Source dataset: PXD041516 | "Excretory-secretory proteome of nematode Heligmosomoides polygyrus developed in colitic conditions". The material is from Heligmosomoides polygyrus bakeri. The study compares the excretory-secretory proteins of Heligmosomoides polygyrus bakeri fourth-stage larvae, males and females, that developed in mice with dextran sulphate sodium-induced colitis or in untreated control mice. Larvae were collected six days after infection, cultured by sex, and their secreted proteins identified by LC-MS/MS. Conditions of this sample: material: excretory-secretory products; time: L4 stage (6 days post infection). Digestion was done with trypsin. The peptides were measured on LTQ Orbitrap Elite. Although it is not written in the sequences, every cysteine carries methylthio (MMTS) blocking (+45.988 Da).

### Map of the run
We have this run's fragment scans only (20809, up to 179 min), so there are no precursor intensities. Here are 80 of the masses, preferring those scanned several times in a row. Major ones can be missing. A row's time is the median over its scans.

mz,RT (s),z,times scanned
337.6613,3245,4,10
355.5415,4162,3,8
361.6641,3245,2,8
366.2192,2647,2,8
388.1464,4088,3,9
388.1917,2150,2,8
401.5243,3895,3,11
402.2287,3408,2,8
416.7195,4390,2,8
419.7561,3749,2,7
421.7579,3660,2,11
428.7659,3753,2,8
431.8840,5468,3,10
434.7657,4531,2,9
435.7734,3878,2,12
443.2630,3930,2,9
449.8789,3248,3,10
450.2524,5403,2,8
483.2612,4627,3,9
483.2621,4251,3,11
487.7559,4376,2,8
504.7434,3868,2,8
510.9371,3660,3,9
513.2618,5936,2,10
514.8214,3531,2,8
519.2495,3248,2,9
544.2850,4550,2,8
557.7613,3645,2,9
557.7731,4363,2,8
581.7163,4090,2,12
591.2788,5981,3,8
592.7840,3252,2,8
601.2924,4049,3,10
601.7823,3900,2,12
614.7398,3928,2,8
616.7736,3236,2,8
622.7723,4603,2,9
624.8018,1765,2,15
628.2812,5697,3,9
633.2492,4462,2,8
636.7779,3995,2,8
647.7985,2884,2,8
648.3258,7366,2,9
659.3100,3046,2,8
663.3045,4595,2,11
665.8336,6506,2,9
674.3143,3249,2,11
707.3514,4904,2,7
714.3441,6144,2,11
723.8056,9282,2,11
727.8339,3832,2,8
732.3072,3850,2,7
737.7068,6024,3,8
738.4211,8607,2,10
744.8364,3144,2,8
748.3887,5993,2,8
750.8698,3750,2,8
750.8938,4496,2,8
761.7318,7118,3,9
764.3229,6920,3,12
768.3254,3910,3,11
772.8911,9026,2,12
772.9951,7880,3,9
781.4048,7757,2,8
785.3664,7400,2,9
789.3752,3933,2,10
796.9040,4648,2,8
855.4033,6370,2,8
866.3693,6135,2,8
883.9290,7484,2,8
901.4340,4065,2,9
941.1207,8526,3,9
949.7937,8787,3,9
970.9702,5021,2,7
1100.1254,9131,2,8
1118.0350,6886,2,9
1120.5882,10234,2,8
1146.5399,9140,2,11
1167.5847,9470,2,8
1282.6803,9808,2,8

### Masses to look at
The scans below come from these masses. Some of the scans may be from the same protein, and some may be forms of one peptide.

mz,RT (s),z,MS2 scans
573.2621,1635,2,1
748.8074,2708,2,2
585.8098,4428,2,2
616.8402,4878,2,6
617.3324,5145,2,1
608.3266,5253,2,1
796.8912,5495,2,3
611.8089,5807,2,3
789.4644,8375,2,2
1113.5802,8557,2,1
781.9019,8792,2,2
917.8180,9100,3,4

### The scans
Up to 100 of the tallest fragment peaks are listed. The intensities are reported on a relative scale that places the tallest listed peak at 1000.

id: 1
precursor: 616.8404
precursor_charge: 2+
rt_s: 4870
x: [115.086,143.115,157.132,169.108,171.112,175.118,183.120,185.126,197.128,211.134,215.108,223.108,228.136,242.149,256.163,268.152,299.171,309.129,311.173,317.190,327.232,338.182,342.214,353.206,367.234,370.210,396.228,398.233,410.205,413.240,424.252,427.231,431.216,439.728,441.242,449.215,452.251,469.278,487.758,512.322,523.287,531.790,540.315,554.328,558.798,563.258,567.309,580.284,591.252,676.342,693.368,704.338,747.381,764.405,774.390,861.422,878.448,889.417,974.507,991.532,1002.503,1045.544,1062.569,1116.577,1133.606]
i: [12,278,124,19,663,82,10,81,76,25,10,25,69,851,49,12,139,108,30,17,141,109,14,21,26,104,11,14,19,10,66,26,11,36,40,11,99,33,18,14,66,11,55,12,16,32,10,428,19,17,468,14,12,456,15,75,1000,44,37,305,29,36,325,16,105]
Marked peaks: b2 at 171.112; y1 at 175.118; int LN at 228.136; b3 at 242.149; int AAL at 256.163; int ALN at 299.171; y2 at 338.182; int AALN at 370.210; int AINQ at 427.231; y7-NH3²⁺ at 431.216; y7²⁺ at 439.728; y3-NH3 at 449.215; b5-NH3 at 452.251; b5 at 469.278; y8-NH3²⁺ at 487.758; a6 at 512.322; b6-NH3 at 523.287; y9²⁺ at 531.790; b6 at 540.315; y10-NH3²⁺ at 558.798; y4-NH3 at 563.258; y10²⁺ at 567.309; y4 at 580.284; y5-NH3 at 676.342; y5 at 693.368; y6-NH3 at 747.381; y6 at 764.405; y7-NH3 at 861.422; y7 at 878.448; y8-NH3 at 974.507; y8 at 991.532; y9-NH3 at 1045.544; y9 at 1062.569; y10-NH3 at 1116.577; y10 at 1133.606
Match: VAALNAINQYR
How sure: near certain, 99%
Lower-ranked matches: none found

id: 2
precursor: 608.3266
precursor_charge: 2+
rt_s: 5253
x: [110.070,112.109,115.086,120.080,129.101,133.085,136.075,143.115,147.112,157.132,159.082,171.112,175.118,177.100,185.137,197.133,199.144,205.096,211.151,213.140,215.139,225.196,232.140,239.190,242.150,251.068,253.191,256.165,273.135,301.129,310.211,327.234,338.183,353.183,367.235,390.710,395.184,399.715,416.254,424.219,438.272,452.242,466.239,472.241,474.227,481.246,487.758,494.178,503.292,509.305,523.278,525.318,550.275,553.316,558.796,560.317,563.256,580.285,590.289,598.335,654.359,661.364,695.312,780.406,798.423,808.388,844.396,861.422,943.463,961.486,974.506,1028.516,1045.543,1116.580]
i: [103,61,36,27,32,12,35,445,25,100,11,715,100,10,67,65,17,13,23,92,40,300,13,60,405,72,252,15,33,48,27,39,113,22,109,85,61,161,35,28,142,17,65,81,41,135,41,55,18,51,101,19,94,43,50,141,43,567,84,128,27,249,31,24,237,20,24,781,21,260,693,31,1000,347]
Relative to scan 1, this peptide measures about 17.03 Da lighter. Shared peaks include that scan's b2, b3, y1, y2 and y4. Moved by the same mass, divided by the ion's charge: scan 1's y7 to 861.422, y8 to 974.506, y9 to 1045.543, y10 to 1116.580, y10²⁺ to 558.796.
Marked peaks: immonium Y at 136.075; b2 at 171.112; y1 at 175.118; b3 at 242.150; int AAL at 256.165; y2 at 338.183; int AALN[Ammonia-loss] at 353.183; y3 at 466.239; y8²⁺ at 487.758; y10-NH3²⁺ at 550.275; y10²⁺ at 558.796; y4-NH3 at 563.256; y4 at 580.285; y7-NH3 at 844.396; y7 at 861.422; y8 at 974.506; y9-NH3 at 1028.516; y9 at 1045.543; y10 at 1116.580
Match: VAALN[Ammonia-loss]AINQYR
How sure: likely, 70%
Lower-ranked matches: none found

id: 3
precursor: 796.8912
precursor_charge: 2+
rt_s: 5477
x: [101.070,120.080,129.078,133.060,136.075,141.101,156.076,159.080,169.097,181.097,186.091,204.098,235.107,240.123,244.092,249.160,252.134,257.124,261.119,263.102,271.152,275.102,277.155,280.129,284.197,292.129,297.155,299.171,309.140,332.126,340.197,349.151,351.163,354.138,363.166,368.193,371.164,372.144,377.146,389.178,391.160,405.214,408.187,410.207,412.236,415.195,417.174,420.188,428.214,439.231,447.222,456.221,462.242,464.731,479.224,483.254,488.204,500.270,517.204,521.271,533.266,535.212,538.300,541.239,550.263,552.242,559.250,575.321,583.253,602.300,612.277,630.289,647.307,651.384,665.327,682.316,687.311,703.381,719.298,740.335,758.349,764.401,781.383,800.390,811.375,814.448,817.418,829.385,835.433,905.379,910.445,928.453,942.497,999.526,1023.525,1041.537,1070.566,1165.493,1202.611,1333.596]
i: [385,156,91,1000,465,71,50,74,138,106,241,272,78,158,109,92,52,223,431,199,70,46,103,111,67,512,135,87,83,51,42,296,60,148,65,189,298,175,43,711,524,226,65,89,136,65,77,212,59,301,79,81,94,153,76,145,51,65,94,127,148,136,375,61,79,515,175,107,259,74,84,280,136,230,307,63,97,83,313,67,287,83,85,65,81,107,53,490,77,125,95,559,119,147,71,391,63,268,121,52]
Marked peaks: immonium Q at 101.070; immonium F at 120.080; y1 at 133.060; immonium Y at 136.075; int PA-CO at 141.101; int PA at 169.097; y2 at 204.098; a2 at 235.107; y3-NH3 at 244.092; int LY-CO at 249.160; int QGA at 257.124; y3 at 261.119; b2 at 263.102; int LY at 277.155; int AVL at 284.197; int YQ at 292.129; int QPA at 297.155; int GAAV at 299.171; int YQG at 349.151; a3 at 363.166; int QPAA at 368.193; y4 at 389.178; b3 at 391.160; int LYQ at 405.214; int YQGA at 420.188; int PAAGAA at 439.231; y5-NH3 at 535.212; b5-H2O at 541.239; y5 at 552.242; b5 at 559.250; b6-H2O at 612.277; b6 at 630.289; y6 at 665.327; b7 at 687.311; b8-H2O at 740.335; b8 at 758.349; y7 at 764.401; b9-H2O at 811.375; b9 at 829.385; y8 at 835.433; b10-H2O at 910.445; b10 at 928.453; b11-H2O at 1023.525; b11 at 1041.537; y13 at 1202.611
Match: FDQPAAGAAVLYQGAN
How sure: near certain, 99%
Lower-ranked matches: none found

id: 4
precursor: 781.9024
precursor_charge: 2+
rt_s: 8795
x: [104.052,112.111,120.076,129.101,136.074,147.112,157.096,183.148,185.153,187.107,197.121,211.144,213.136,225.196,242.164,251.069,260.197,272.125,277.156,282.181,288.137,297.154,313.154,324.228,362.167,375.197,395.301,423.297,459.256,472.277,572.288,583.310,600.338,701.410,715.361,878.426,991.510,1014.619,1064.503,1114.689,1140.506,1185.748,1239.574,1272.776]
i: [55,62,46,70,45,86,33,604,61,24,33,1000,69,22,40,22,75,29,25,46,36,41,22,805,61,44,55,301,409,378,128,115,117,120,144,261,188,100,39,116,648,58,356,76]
Marked peaks: y1-H2O at 129.101; immonium Y at 136.074; y1 at 147.112; a2 at 183.148; b2 at 211.144; y2 at 260.197; int LY at 277.156; b3 at 324.228; a4 at 395.301; b4 at 423.297; y4 at 472.277; b5 at 572.288; y5-NH3 at 583.310; y5 at 600.338; y6 at 715.361; y7 at 878.426; y8 at 991.510; y9 at 1140.506; y10 at 1239.574
Match: [Delta:H(2)C(2)]-ALLVCLYDQPDLK
How sure: very likely, 90%
Lower-ranked matches: none found

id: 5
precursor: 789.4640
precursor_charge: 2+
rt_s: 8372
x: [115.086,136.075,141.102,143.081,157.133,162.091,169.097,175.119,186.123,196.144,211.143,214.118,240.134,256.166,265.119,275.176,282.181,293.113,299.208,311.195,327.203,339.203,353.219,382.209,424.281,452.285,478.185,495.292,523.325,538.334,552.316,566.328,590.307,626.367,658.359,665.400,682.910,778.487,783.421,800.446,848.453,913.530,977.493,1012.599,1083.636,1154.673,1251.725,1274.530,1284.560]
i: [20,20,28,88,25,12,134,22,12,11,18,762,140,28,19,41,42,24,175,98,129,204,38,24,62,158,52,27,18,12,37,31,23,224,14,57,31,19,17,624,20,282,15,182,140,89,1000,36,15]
Marked peaks: a2 at 115.086; int PA-CO at 141.102; b2 at 143.081; int PA at 169.097; y1 at 175.119; a3 at 186.123; int LP at 211.143; b3 at 214.118; int PAA at 240.134; int AAL at 256.166; int ALP at 282.181; a4 at 299.208; b4 at 327.203; int PAAV at 339.203; int AALP at 353.219; int PLGN at 382.209; int PAAVL at 452.285; b6 at 495.292; a7 at 538.334; b7 at 566.328; y5 at 590.307; y12²⁺ at 626.367; b8 at 665.400; y13²⁺ at 682.910; b9 at 778.487; y7-NH3 at 783.421; y7 at 800.446; y8 at 913.530; y9 at 1012.599; y10 at 1083.636; y11 at 1154.673; y12 at 1251.725
Match: AAALPAAVLPLGNMIR
How sure: near certain, 99%
Lower-ranked matches: none found

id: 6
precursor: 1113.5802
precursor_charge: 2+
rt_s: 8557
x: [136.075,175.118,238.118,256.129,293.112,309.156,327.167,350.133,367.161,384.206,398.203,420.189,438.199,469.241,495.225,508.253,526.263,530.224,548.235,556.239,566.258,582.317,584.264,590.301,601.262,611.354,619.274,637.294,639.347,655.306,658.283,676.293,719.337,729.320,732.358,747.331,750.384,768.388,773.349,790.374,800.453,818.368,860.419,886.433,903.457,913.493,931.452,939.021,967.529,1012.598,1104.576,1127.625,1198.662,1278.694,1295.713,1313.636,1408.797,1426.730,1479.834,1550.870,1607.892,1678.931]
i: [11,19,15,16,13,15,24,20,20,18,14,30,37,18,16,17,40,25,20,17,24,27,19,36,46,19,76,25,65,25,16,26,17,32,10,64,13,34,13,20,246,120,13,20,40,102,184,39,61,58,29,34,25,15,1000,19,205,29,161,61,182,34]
Marked peaks: immonium Y at 136.075; y1 at 175.118; int GPT-H2O at 238.118; int GPT at 256.129; b2 at 293.112; int GPTA at 327.167; b3 at 350.133; int PTAGA at 398.203; int PTAGAA at 469.241; b5-H2O at 530.224; b5 at 548.235; b6-H2O at 601.262; b6 at 619.274; b7-H2O at 658.283; b7 at 676.293; a8 at 719.337; b8-H2O at 729.320; b8 at 747.331; a9 at 790.374; b9 at 818.368; a10 at 903.457; b10 at 931.452; y19²⁺ at 939.021; y20²⁺ at 967.529; y9 at 1012.598; parent-H2O²⁺ at 1104.576; y10 at 1127.625; y11 at 1198.662; y12-NH3 at 1278.694; y12 at 1295.713; b14 at 1313.636; y13 at 1408.797; b15 at 1426.730; y14 at 1479.834; y15 at 1550.870; y16 at 1607.892; y17 at 1678.931
Match: YEGPTAGAALPADVLPLGNMIR
How sure: near certain, 99%
Lower-ranked matches: none found

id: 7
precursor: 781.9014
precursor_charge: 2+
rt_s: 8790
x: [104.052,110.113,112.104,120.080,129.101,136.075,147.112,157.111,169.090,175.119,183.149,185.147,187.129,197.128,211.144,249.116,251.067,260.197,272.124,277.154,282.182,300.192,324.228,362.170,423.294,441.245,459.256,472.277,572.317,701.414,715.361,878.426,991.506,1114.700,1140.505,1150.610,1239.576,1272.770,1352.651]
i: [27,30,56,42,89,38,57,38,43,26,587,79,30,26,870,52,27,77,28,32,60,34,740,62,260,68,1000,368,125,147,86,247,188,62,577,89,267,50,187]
The same precursor as scan 4 and at about the same time. The peaks in common include that scan's y1, y2, y4, y6, y7, y8, y9 and y10.
Marked peaks: y1-H2O at 129.101; immonium Y at 136.075; y1 at 147.112; a2 at 183.149; b2 at 211.144; y2 at 260.197; int LY at 277.154; b3 at 324.228; b4 at 423.294; y4 at 472.277; y6 at 715.361; y7 at 878.426; y8 at 991.506; y9 at 1140.505; y10 at 1239.576; y11 at 1352.651
Match: [Delta:H(2)C(2)]-ALLVCLYDQPDLK
How sure: likely, 80%
Lower-ranked matches: none found

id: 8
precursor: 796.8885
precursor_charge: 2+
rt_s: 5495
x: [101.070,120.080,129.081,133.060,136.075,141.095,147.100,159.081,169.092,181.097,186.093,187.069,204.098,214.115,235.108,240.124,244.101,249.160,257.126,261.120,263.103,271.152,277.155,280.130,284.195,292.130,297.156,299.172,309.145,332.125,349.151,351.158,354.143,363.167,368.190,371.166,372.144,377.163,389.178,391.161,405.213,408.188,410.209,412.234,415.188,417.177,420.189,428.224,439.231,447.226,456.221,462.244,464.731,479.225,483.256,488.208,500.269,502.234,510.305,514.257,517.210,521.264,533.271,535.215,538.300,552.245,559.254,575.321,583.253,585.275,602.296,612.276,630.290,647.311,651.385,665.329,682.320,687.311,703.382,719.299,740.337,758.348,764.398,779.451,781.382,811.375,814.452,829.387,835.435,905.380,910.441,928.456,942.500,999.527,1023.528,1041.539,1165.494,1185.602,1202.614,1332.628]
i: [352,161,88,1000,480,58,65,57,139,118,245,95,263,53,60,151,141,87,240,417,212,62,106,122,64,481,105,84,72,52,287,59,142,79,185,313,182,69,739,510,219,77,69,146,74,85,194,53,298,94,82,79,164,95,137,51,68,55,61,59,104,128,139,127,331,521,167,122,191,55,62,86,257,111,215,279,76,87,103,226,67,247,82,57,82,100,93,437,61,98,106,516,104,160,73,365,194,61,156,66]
Same precursor as scan 3 and at about the same time. The peaks in common include that scan's y2, y3, y4, y5, y6, y7, y8 and y13.
Marked peaks: immonium Q at 101.070; immonium F at 120.080; y1 at 133.060; immonium Y at 136.075; y2-NH3 at 187.069; y2 at 204.098; a2 at 235.108; int LY-CO at 249.160; int QGA at 257.126; y3 at 261.120; b2 at 263.103; int LY at 277.155; int YQ at 292.130; int QPA at 297.156; int GAAV at 299.172; int YQG at 349.151; a3 at 363.167; y4-H2O at 371.166; y4 at 389.178; b3 at 391.161; int LYQ at 405.213; int YQGA at 420.189; int PAAGAA at 439.231; y5-NH3 at 535.215; y5 at 552.245; b5 at 559.254; a6 at 602.296; b6-H2O at 612.276; b6 at 630.290; y6 at 665.329; b7 at 687.311; b8-H2O at 740.337; b8 at 758.348; y7 at 764.398; b9-H2O at 811.375; b9 at 829.387; y8 at 835.435; b10-H2O at 910.441; b10 at 928.456; b11-H2O at 1023.528; b11 at 1041.539; y13-NH3 at 1185.602; y13 at 1202.614
Match: FDQPAAGAAVLYQGAN
How sure: near certain, 99%
Lower-ranked matches: none found

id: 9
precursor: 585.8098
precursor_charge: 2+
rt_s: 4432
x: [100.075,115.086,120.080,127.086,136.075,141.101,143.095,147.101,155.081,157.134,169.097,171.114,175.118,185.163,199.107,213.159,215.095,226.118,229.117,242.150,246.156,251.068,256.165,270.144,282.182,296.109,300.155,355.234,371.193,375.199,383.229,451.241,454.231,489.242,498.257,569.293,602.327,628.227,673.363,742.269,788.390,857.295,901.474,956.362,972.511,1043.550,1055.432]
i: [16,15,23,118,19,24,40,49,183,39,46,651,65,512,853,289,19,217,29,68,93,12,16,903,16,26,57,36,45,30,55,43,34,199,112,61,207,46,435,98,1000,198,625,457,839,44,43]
Marked peaks: a1 at 100.075; a2 at 171.114; y1 at 175.118; b2 at 199.107; int LD at 229.117; a3 at 242.150; y2 at 246.156; int AAL at 256.165; b3 at 270.144; int ALD at 300.155; a4 at 355.234; int AALD at 371.193; y3 at 375.199; b4 at 383.229; y8²⁺ at 451.241; y4 at 489.242; b5 at 498.257; b6 at 569.293; y5 at 602.327; y6 at 673.363; y7 at 788.390; y8 at 901.474; y9 at 972.511; y10 at 1043.550
Match: [Delta:H(2)C(2)]-TAALDAINEAR
How sure: very likely, 85%
Lower-ranked matches: none found

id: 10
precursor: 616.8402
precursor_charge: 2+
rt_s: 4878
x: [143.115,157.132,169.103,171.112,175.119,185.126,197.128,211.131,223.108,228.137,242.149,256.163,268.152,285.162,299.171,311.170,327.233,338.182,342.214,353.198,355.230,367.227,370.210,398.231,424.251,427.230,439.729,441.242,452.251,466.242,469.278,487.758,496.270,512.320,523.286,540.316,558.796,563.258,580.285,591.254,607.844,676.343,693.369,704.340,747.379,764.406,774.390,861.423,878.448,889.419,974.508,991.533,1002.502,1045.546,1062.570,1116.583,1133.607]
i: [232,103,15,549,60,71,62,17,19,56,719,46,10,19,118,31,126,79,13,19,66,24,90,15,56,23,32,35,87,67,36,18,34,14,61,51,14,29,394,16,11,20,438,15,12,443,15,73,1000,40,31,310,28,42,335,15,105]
Same precursor as scan 1 and at about the same time. Recurring here: scan 1's y4, y5, y6, y7, y7²⁺, y8, y9 and y10.
Marked peaks: b2 at 171.112; y1 at 175.119; int LN at 228.137; b3 at 242.149; int AAL at 256.163; int ALN at 299.171; y2 at 338.182; int AALN at 370.210; int AINQ at 427.230; y7²⁺ at 439.729; b5-NH3 at 452.251; y3 at 466.242; b5 at 469.278; y8-NH3²⁺ at 487.758; y8²⁺ at 496.270; a6 at 512.320; b6-NH3 at 523.286; b6 at 540.316; y10-NH3²⁺ at 558.796; y4-NH3 at 563.258; y4 at 580.285; y5-NH3 at 676.343; y5 at 693.369; y6-NH3 at 747.379; y6 at 764.406; y7-NH3 at 861.423; y7 at 878.448; y8-NH3 at 974.508; y8 at 991.533; y9-NH3 at 1045.546; y9 at 1062.570; y10-NH3 at 1116.583; y10 at 1133.607
Match: VAALNAINQYR
How sure: near certain, 99%
Lower-ranked matches: none found

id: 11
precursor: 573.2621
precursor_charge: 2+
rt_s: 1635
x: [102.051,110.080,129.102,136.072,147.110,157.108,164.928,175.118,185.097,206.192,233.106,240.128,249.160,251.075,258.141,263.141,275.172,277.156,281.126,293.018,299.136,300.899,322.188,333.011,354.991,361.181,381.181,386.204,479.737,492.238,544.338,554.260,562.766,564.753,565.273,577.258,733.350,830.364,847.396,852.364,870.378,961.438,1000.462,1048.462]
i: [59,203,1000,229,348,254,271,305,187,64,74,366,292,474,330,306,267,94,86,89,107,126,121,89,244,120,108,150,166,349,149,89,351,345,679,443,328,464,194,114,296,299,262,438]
Marked peaks: y1-H2O at 157.108; y1 at 175.118; b3-H2O at 281.126; b3 at 299.136; y3 at 361.181; parent-NH3²⁺ at 564.753; y5 at 577.258; y7 at 733.350; y8-NH3 at 830.364; y8 at 847.396; y9 at 961.438; y10 at 1048.462
Match: PSNNGVTDADR
How sure: near certain, 99%
Lower-ranked matches: none found

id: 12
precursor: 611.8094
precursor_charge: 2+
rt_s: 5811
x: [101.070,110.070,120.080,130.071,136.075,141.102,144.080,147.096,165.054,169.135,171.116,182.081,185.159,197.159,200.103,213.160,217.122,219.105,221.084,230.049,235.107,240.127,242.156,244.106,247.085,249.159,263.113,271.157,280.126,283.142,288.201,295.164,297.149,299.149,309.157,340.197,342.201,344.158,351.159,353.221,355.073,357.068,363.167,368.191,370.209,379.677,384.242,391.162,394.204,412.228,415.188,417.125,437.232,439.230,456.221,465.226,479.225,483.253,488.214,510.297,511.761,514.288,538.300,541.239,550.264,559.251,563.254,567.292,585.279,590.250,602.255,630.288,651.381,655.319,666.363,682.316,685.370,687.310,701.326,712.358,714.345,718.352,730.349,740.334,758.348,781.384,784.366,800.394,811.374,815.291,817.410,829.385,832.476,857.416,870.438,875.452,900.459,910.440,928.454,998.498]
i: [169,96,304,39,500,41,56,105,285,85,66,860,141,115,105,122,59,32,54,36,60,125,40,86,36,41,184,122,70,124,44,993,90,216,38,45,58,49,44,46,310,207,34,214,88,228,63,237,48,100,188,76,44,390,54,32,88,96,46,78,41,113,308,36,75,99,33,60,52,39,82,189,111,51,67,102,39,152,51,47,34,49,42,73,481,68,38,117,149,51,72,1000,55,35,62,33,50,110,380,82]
Relative to scan 8, this peptide measures about 370.16 Da lighter. Recurring here: scan 8's b3, b5, b6, b7, b8, b9 and b10. Moved by the same mass: scan 8's y5 to 182.081 (y1 here), y6 to 295.164 (y2 here).
Marked peaks: immonium Q at 101.070; immonium F at 120.080; immonium Y at 136.075; y1 at 182.081; int AAG at 200.103; int VL at 213.160; a2 at 235.107; y2 at 295.164; a3 at 363.167; int QPAA at 368.191; b3 at 391.162; int PAAGAA at 439.230; b4 at 488.214; b5-H2O at 541.239; b5 at 559.251; b6 at 630.288; b7 at 687.310; a8 at 730.349; b8-H2O at 740.334; b8 at 758.348; b9-H2O at 811.374; b9 at 829.385; a10 at 900.459; b10-H2O at 910.440; b10 at 928.454
Match: FDQPAAGAAVLY
How sure: near certain, 99%
Lower-ranked matches: none found

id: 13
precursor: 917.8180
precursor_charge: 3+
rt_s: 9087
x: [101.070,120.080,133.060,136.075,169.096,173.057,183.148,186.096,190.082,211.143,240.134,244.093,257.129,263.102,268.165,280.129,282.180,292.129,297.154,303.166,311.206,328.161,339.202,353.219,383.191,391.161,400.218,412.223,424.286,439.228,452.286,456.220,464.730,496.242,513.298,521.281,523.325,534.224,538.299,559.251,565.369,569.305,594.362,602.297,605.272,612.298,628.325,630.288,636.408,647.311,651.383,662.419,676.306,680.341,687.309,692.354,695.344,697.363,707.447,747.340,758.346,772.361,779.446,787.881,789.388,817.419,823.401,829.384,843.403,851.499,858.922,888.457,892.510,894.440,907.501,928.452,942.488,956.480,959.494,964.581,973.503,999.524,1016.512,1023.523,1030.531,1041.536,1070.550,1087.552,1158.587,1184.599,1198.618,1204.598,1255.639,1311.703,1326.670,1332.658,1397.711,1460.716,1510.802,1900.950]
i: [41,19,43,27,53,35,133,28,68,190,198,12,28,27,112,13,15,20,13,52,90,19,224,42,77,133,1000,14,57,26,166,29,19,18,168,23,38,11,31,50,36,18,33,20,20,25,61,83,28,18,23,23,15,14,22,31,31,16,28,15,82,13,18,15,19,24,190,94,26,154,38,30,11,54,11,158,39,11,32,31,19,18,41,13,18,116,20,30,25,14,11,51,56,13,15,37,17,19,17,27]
Compared with scan 3, this peptide measures about 1158.66 Da heavier. Recurring here: scan 3's b5, b6, b7, b8, b9, b10, b11 and y1.
Marked peaks: immonium Q at 101.070; immonium F at 120.080; y1 at 133.060; immonium Y at 136.075; int PA at 169.096; y2-NH3 at 173.057; int LP-CO at 183.148; y2 at 190.082; int LP at 211.143; int PAA at 240.134; int DQ at 244.093; b2 at 263.102; int PLG at 268.165; int ALP at 282.180; int YQ at 292.129; int QPA at 297.154; y3 at 303.166; int ANAA at 328.161; int PAAV at 339.202; int AALP at 353.219; y4-NH3 at 383.191; b3 at 391.161; y4 at 400.218; int PAAGAA at 439.228; int PAAVL at 452.286; y5 at 513.298; b5 at 559.251; a6 at 602.297; b6 at 630.288; b7 at 687.309; b8 at 758.346; b9 at 829.384; y9 at 851.499; b10 at 928.452; y10 at 964.581; b11-H2O at 1023.523; b11 at 1041.536; b12 at 1204.598; b13 at 1332.658; b15 at 1460.716; b20 at 1900.950
Match: FDQPAAGAAVLYQGANAAALPAAVLPLGN
How sure: near certain, 99%
Lower-ranked matches: none found

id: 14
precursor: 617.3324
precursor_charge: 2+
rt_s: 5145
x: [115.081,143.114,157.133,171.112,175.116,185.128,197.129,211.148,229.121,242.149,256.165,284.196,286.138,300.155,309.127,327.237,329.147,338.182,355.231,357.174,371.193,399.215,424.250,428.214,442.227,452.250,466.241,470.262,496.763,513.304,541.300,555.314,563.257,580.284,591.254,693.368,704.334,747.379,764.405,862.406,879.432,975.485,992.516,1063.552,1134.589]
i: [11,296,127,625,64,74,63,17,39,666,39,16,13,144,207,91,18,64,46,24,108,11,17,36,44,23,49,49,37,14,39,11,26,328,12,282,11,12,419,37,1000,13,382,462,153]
Relative to scan 1, the neutral mass is about 0.98 Da heavier. The peaks in common include that scan's b2, b3, y1, y2, y4, y5 and y6. Shifted by that mass: that scan's b5 to 470.262, b6 to 541.300, y7 to 879.432, y8 to 992.516, y9 to 1063.552.
Marked peaks: int AL-CO at 157.133; b2 at 171.112; y1 at 175.116; int AL at 185.128; b3 at 242.149; int AAL at 256.165; int ALN[Deamidated] at 300.155; a4 at 327.237; y2 at 338.182; b4 at 355.231; int AALN[Deamidated] at 371.193; b5-H2O at 452.250; y3 at 466.241; b5 at 470.262; y8²⁺ at 496.763; a6 at 513.304; b6 at 541.300; y4-NH3 at 563.257; y4 at 580.284; y5 at 693.368; y6-NH3 at 747.379; y6 at 764.405; y7-NH3 at 862.406; y7 at 879.432; y8-NH3 at 975.485; y8 at 992.516; y9 at 1063.552; y10 at 1134.589
Match: VAALN[Deamidated]AINQYR
How sure: near certain, 99%
Lower-ranked matches: none found

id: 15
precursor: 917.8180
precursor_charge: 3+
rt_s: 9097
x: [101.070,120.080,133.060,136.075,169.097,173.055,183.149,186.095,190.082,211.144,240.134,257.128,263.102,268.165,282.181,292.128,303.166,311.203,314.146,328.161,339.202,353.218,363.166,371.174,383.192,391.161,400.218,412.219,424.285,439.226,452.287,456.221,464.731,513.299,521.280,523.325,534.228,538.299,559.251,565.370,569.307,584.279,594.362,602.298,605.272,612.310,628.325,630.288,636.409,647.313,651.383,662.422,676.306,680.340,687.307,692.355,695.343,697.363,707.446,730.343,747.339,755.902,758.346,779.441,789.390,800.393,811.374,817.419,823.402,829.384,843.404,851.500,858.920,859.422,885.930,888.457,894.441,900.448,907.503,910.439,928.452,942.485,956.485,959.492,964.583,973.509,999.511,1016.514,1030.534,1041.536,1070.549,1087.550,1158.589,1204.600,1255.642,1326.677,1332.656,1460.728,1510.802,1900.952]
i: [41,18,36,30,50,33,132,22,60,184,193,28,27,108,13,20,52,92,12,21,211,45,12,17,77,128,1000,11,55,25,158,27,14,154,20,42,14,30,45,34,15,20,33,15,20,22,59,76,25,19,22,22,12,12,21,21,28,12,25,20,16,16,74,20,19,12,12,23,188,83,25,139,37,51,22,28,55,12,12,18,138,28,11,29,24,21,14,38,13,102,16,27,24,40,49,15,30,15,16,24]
The same precursor as scan 13 and at about the same time. Recurring here: that scan's b20, y1, y2, y3, y4, y5, y9 and y10.
Marked peaks: immonium Q at 101.070; immonium F at 120.080; y1 at 133.060; immonium Y at 136.075; int PA at 169.097; y2-NH3 at 173.055; int LP-CO at 183.149; y2 at 190.082; int LP at 211.144; int PAA at 240.134; b2 at 263.102; int PLG at 268.165; int ALP at 282.181; int YQ at 292.128; y3 at 303.166; int GANA at 314.146; int ANAA at 328.161; int PAAV at 339.202; int AALP at 353.218; a3 at 363.166; y4-NH3 at 383.192; b3 at 391.161; y4 at 400.218; int PAAVL at 452.287; y5 at 513.299; b5 at 559.251; b6 at 630.288; b7 at 687.307; b8 at 758.346; b9-H2O at 811.374; b9 at 829.384; y9 at 851.500; b10-H2O at 910.439; b10 at 928.452; y10 at 964.583; b11 at 1041.536; b12 at 1204.600; b13 at 1332.656; b15 at 1460.728; b20 at 1900.952
Match: FDQPAAGAAVLYQGANAAALPAAVLPLGN
How sure: near certain, 99%
Lower-ranked matches: none found

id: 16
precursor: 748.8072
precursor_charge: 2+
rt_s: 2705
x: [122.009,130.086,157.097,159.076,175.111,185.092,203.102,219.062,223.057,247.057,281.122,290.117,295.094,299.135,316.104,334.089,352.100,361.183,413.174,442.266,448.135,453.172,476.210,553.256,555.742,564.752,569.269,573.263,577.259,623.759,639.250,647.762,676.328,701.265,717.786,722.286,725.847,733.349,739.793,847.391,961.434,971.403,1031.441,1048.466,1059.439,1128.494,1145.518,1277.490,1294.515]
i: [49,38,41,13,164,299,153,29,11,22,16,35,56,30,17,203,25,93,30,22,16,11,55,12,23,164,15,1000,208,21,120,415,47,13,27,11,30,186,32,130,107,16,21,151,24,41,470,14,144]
Compared with scan 11, this peptide measures about 351.09 Da heavier. Recurring here: that scan's y3, y5, y7, y8, y9 and y10.
Marked peaks: int GV at 157.097; b2-H2O at 185.092; b2 at 203.102; int CP-CO at 219.062; int CP at 247.057; int PSN-H2O at 281.122; int PSN at 299.135; b3-H2O at 334.089; b3 at 352.100; y3 at 361.183; int CPSN at 448.135; y4 at 476.210; y11-NH3²⁺ at 564.752; int PSNNGV at 569.269; y11²⁺ at 573.263; y5 at 577.259; y12-NH3²⁺ at 639.250; y12²⁺ at 647.762; y6 at 676.328; y7 at 733.349; y8 at 847.391; y9 at 961.434; y10-NH3 at 1031.441; y10 at 1048.466; y11-NH3 at 1128.494; y11 at 1145.518; y12-NH3 at 1277.490; y12 at 1294.515
Match: TTCPSNNGVTDADR
How sure: near certain, 99%
Lower-ranked matches: none found

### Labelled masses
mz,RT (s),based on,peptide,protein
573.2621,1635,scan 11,PSNNGVTDADR,Venom allergen/ancylostoma secreted protein-like 1 isoform 3 (G4XWW5)
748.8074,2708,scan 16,TTCPSNNGVTDADR,Venom allergen/ancylostoma secreted protein-like 1 isoform 3 (G4XWW5)
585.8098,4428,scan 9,[Delta:H(2)C(2)]-TAALDAINEAR,a variant or close relative of Venom allergen/ancylostoma secreted protein-like 1 isoform 3 (G4XWW5)
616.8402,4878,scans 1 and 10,VAALNAINQYR,Venom allergen/ancylostoma secreted protein-like 1 isoform 3 (G4XWW5)
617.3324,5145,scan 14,VAALN[Deamidated]AINQYR,Venom allergen/ancylostoma secreted protein-like 1 isoform 3 (G4XWW5)
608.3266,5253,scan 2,VAALN[Ammonia-loss]AINQYR (uncertain),"Venom allergen/ancylostoma secreted protein-like 1 isoform 3 (G4XWW5), if the peptide is right"
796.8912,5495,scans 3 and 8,FDQPAAGAAVLYQGAN,Venom allergen/ancylostoma secreted protein-like 1 isoform 3 (G4XWW5)
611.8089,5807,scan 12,FDQPAAGAAVLY,Venom allergen/ancylostoma secreted protein-like 1 isoform 3 (G4XWW5)
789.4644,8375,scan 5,AAALPAAVLPLGNMIR,Venom allergen/ancylostoma secreted protein-like 1 isoform 3 (G4XWW5)
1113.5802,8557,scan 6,YEGPTAGAALPADVLPLGNMIR,a variant or close relative of Venom allergen/ancylostoma secreted protein-like 1 isoform 3 (G4XWW5)
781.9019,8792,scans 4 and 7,[Delta:H(2)C(2)]-ALLVCLYDQPDLK,Venom allergen/ancylostoma secreted protein-like 1 isoform 3 (G4XWW5)
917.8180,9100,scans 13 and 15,FDQPAAGAAVLYQGANAAALPAAVLPLGN,Venom allergen/ancylostoma secreted protein-like 1 isoform 3 (G4XWW5)

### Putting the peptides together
- Scans 1, 3, 4, 5, 6, 8, 9, 10, 11, 12, 13, 14, 15 and 16: 10 peptides of Venom allergen/ancylostoma secreted protein-like 1 isoform 3 (G4XWW5) or of its close relatives. Scans 2 and 7 may belong here too.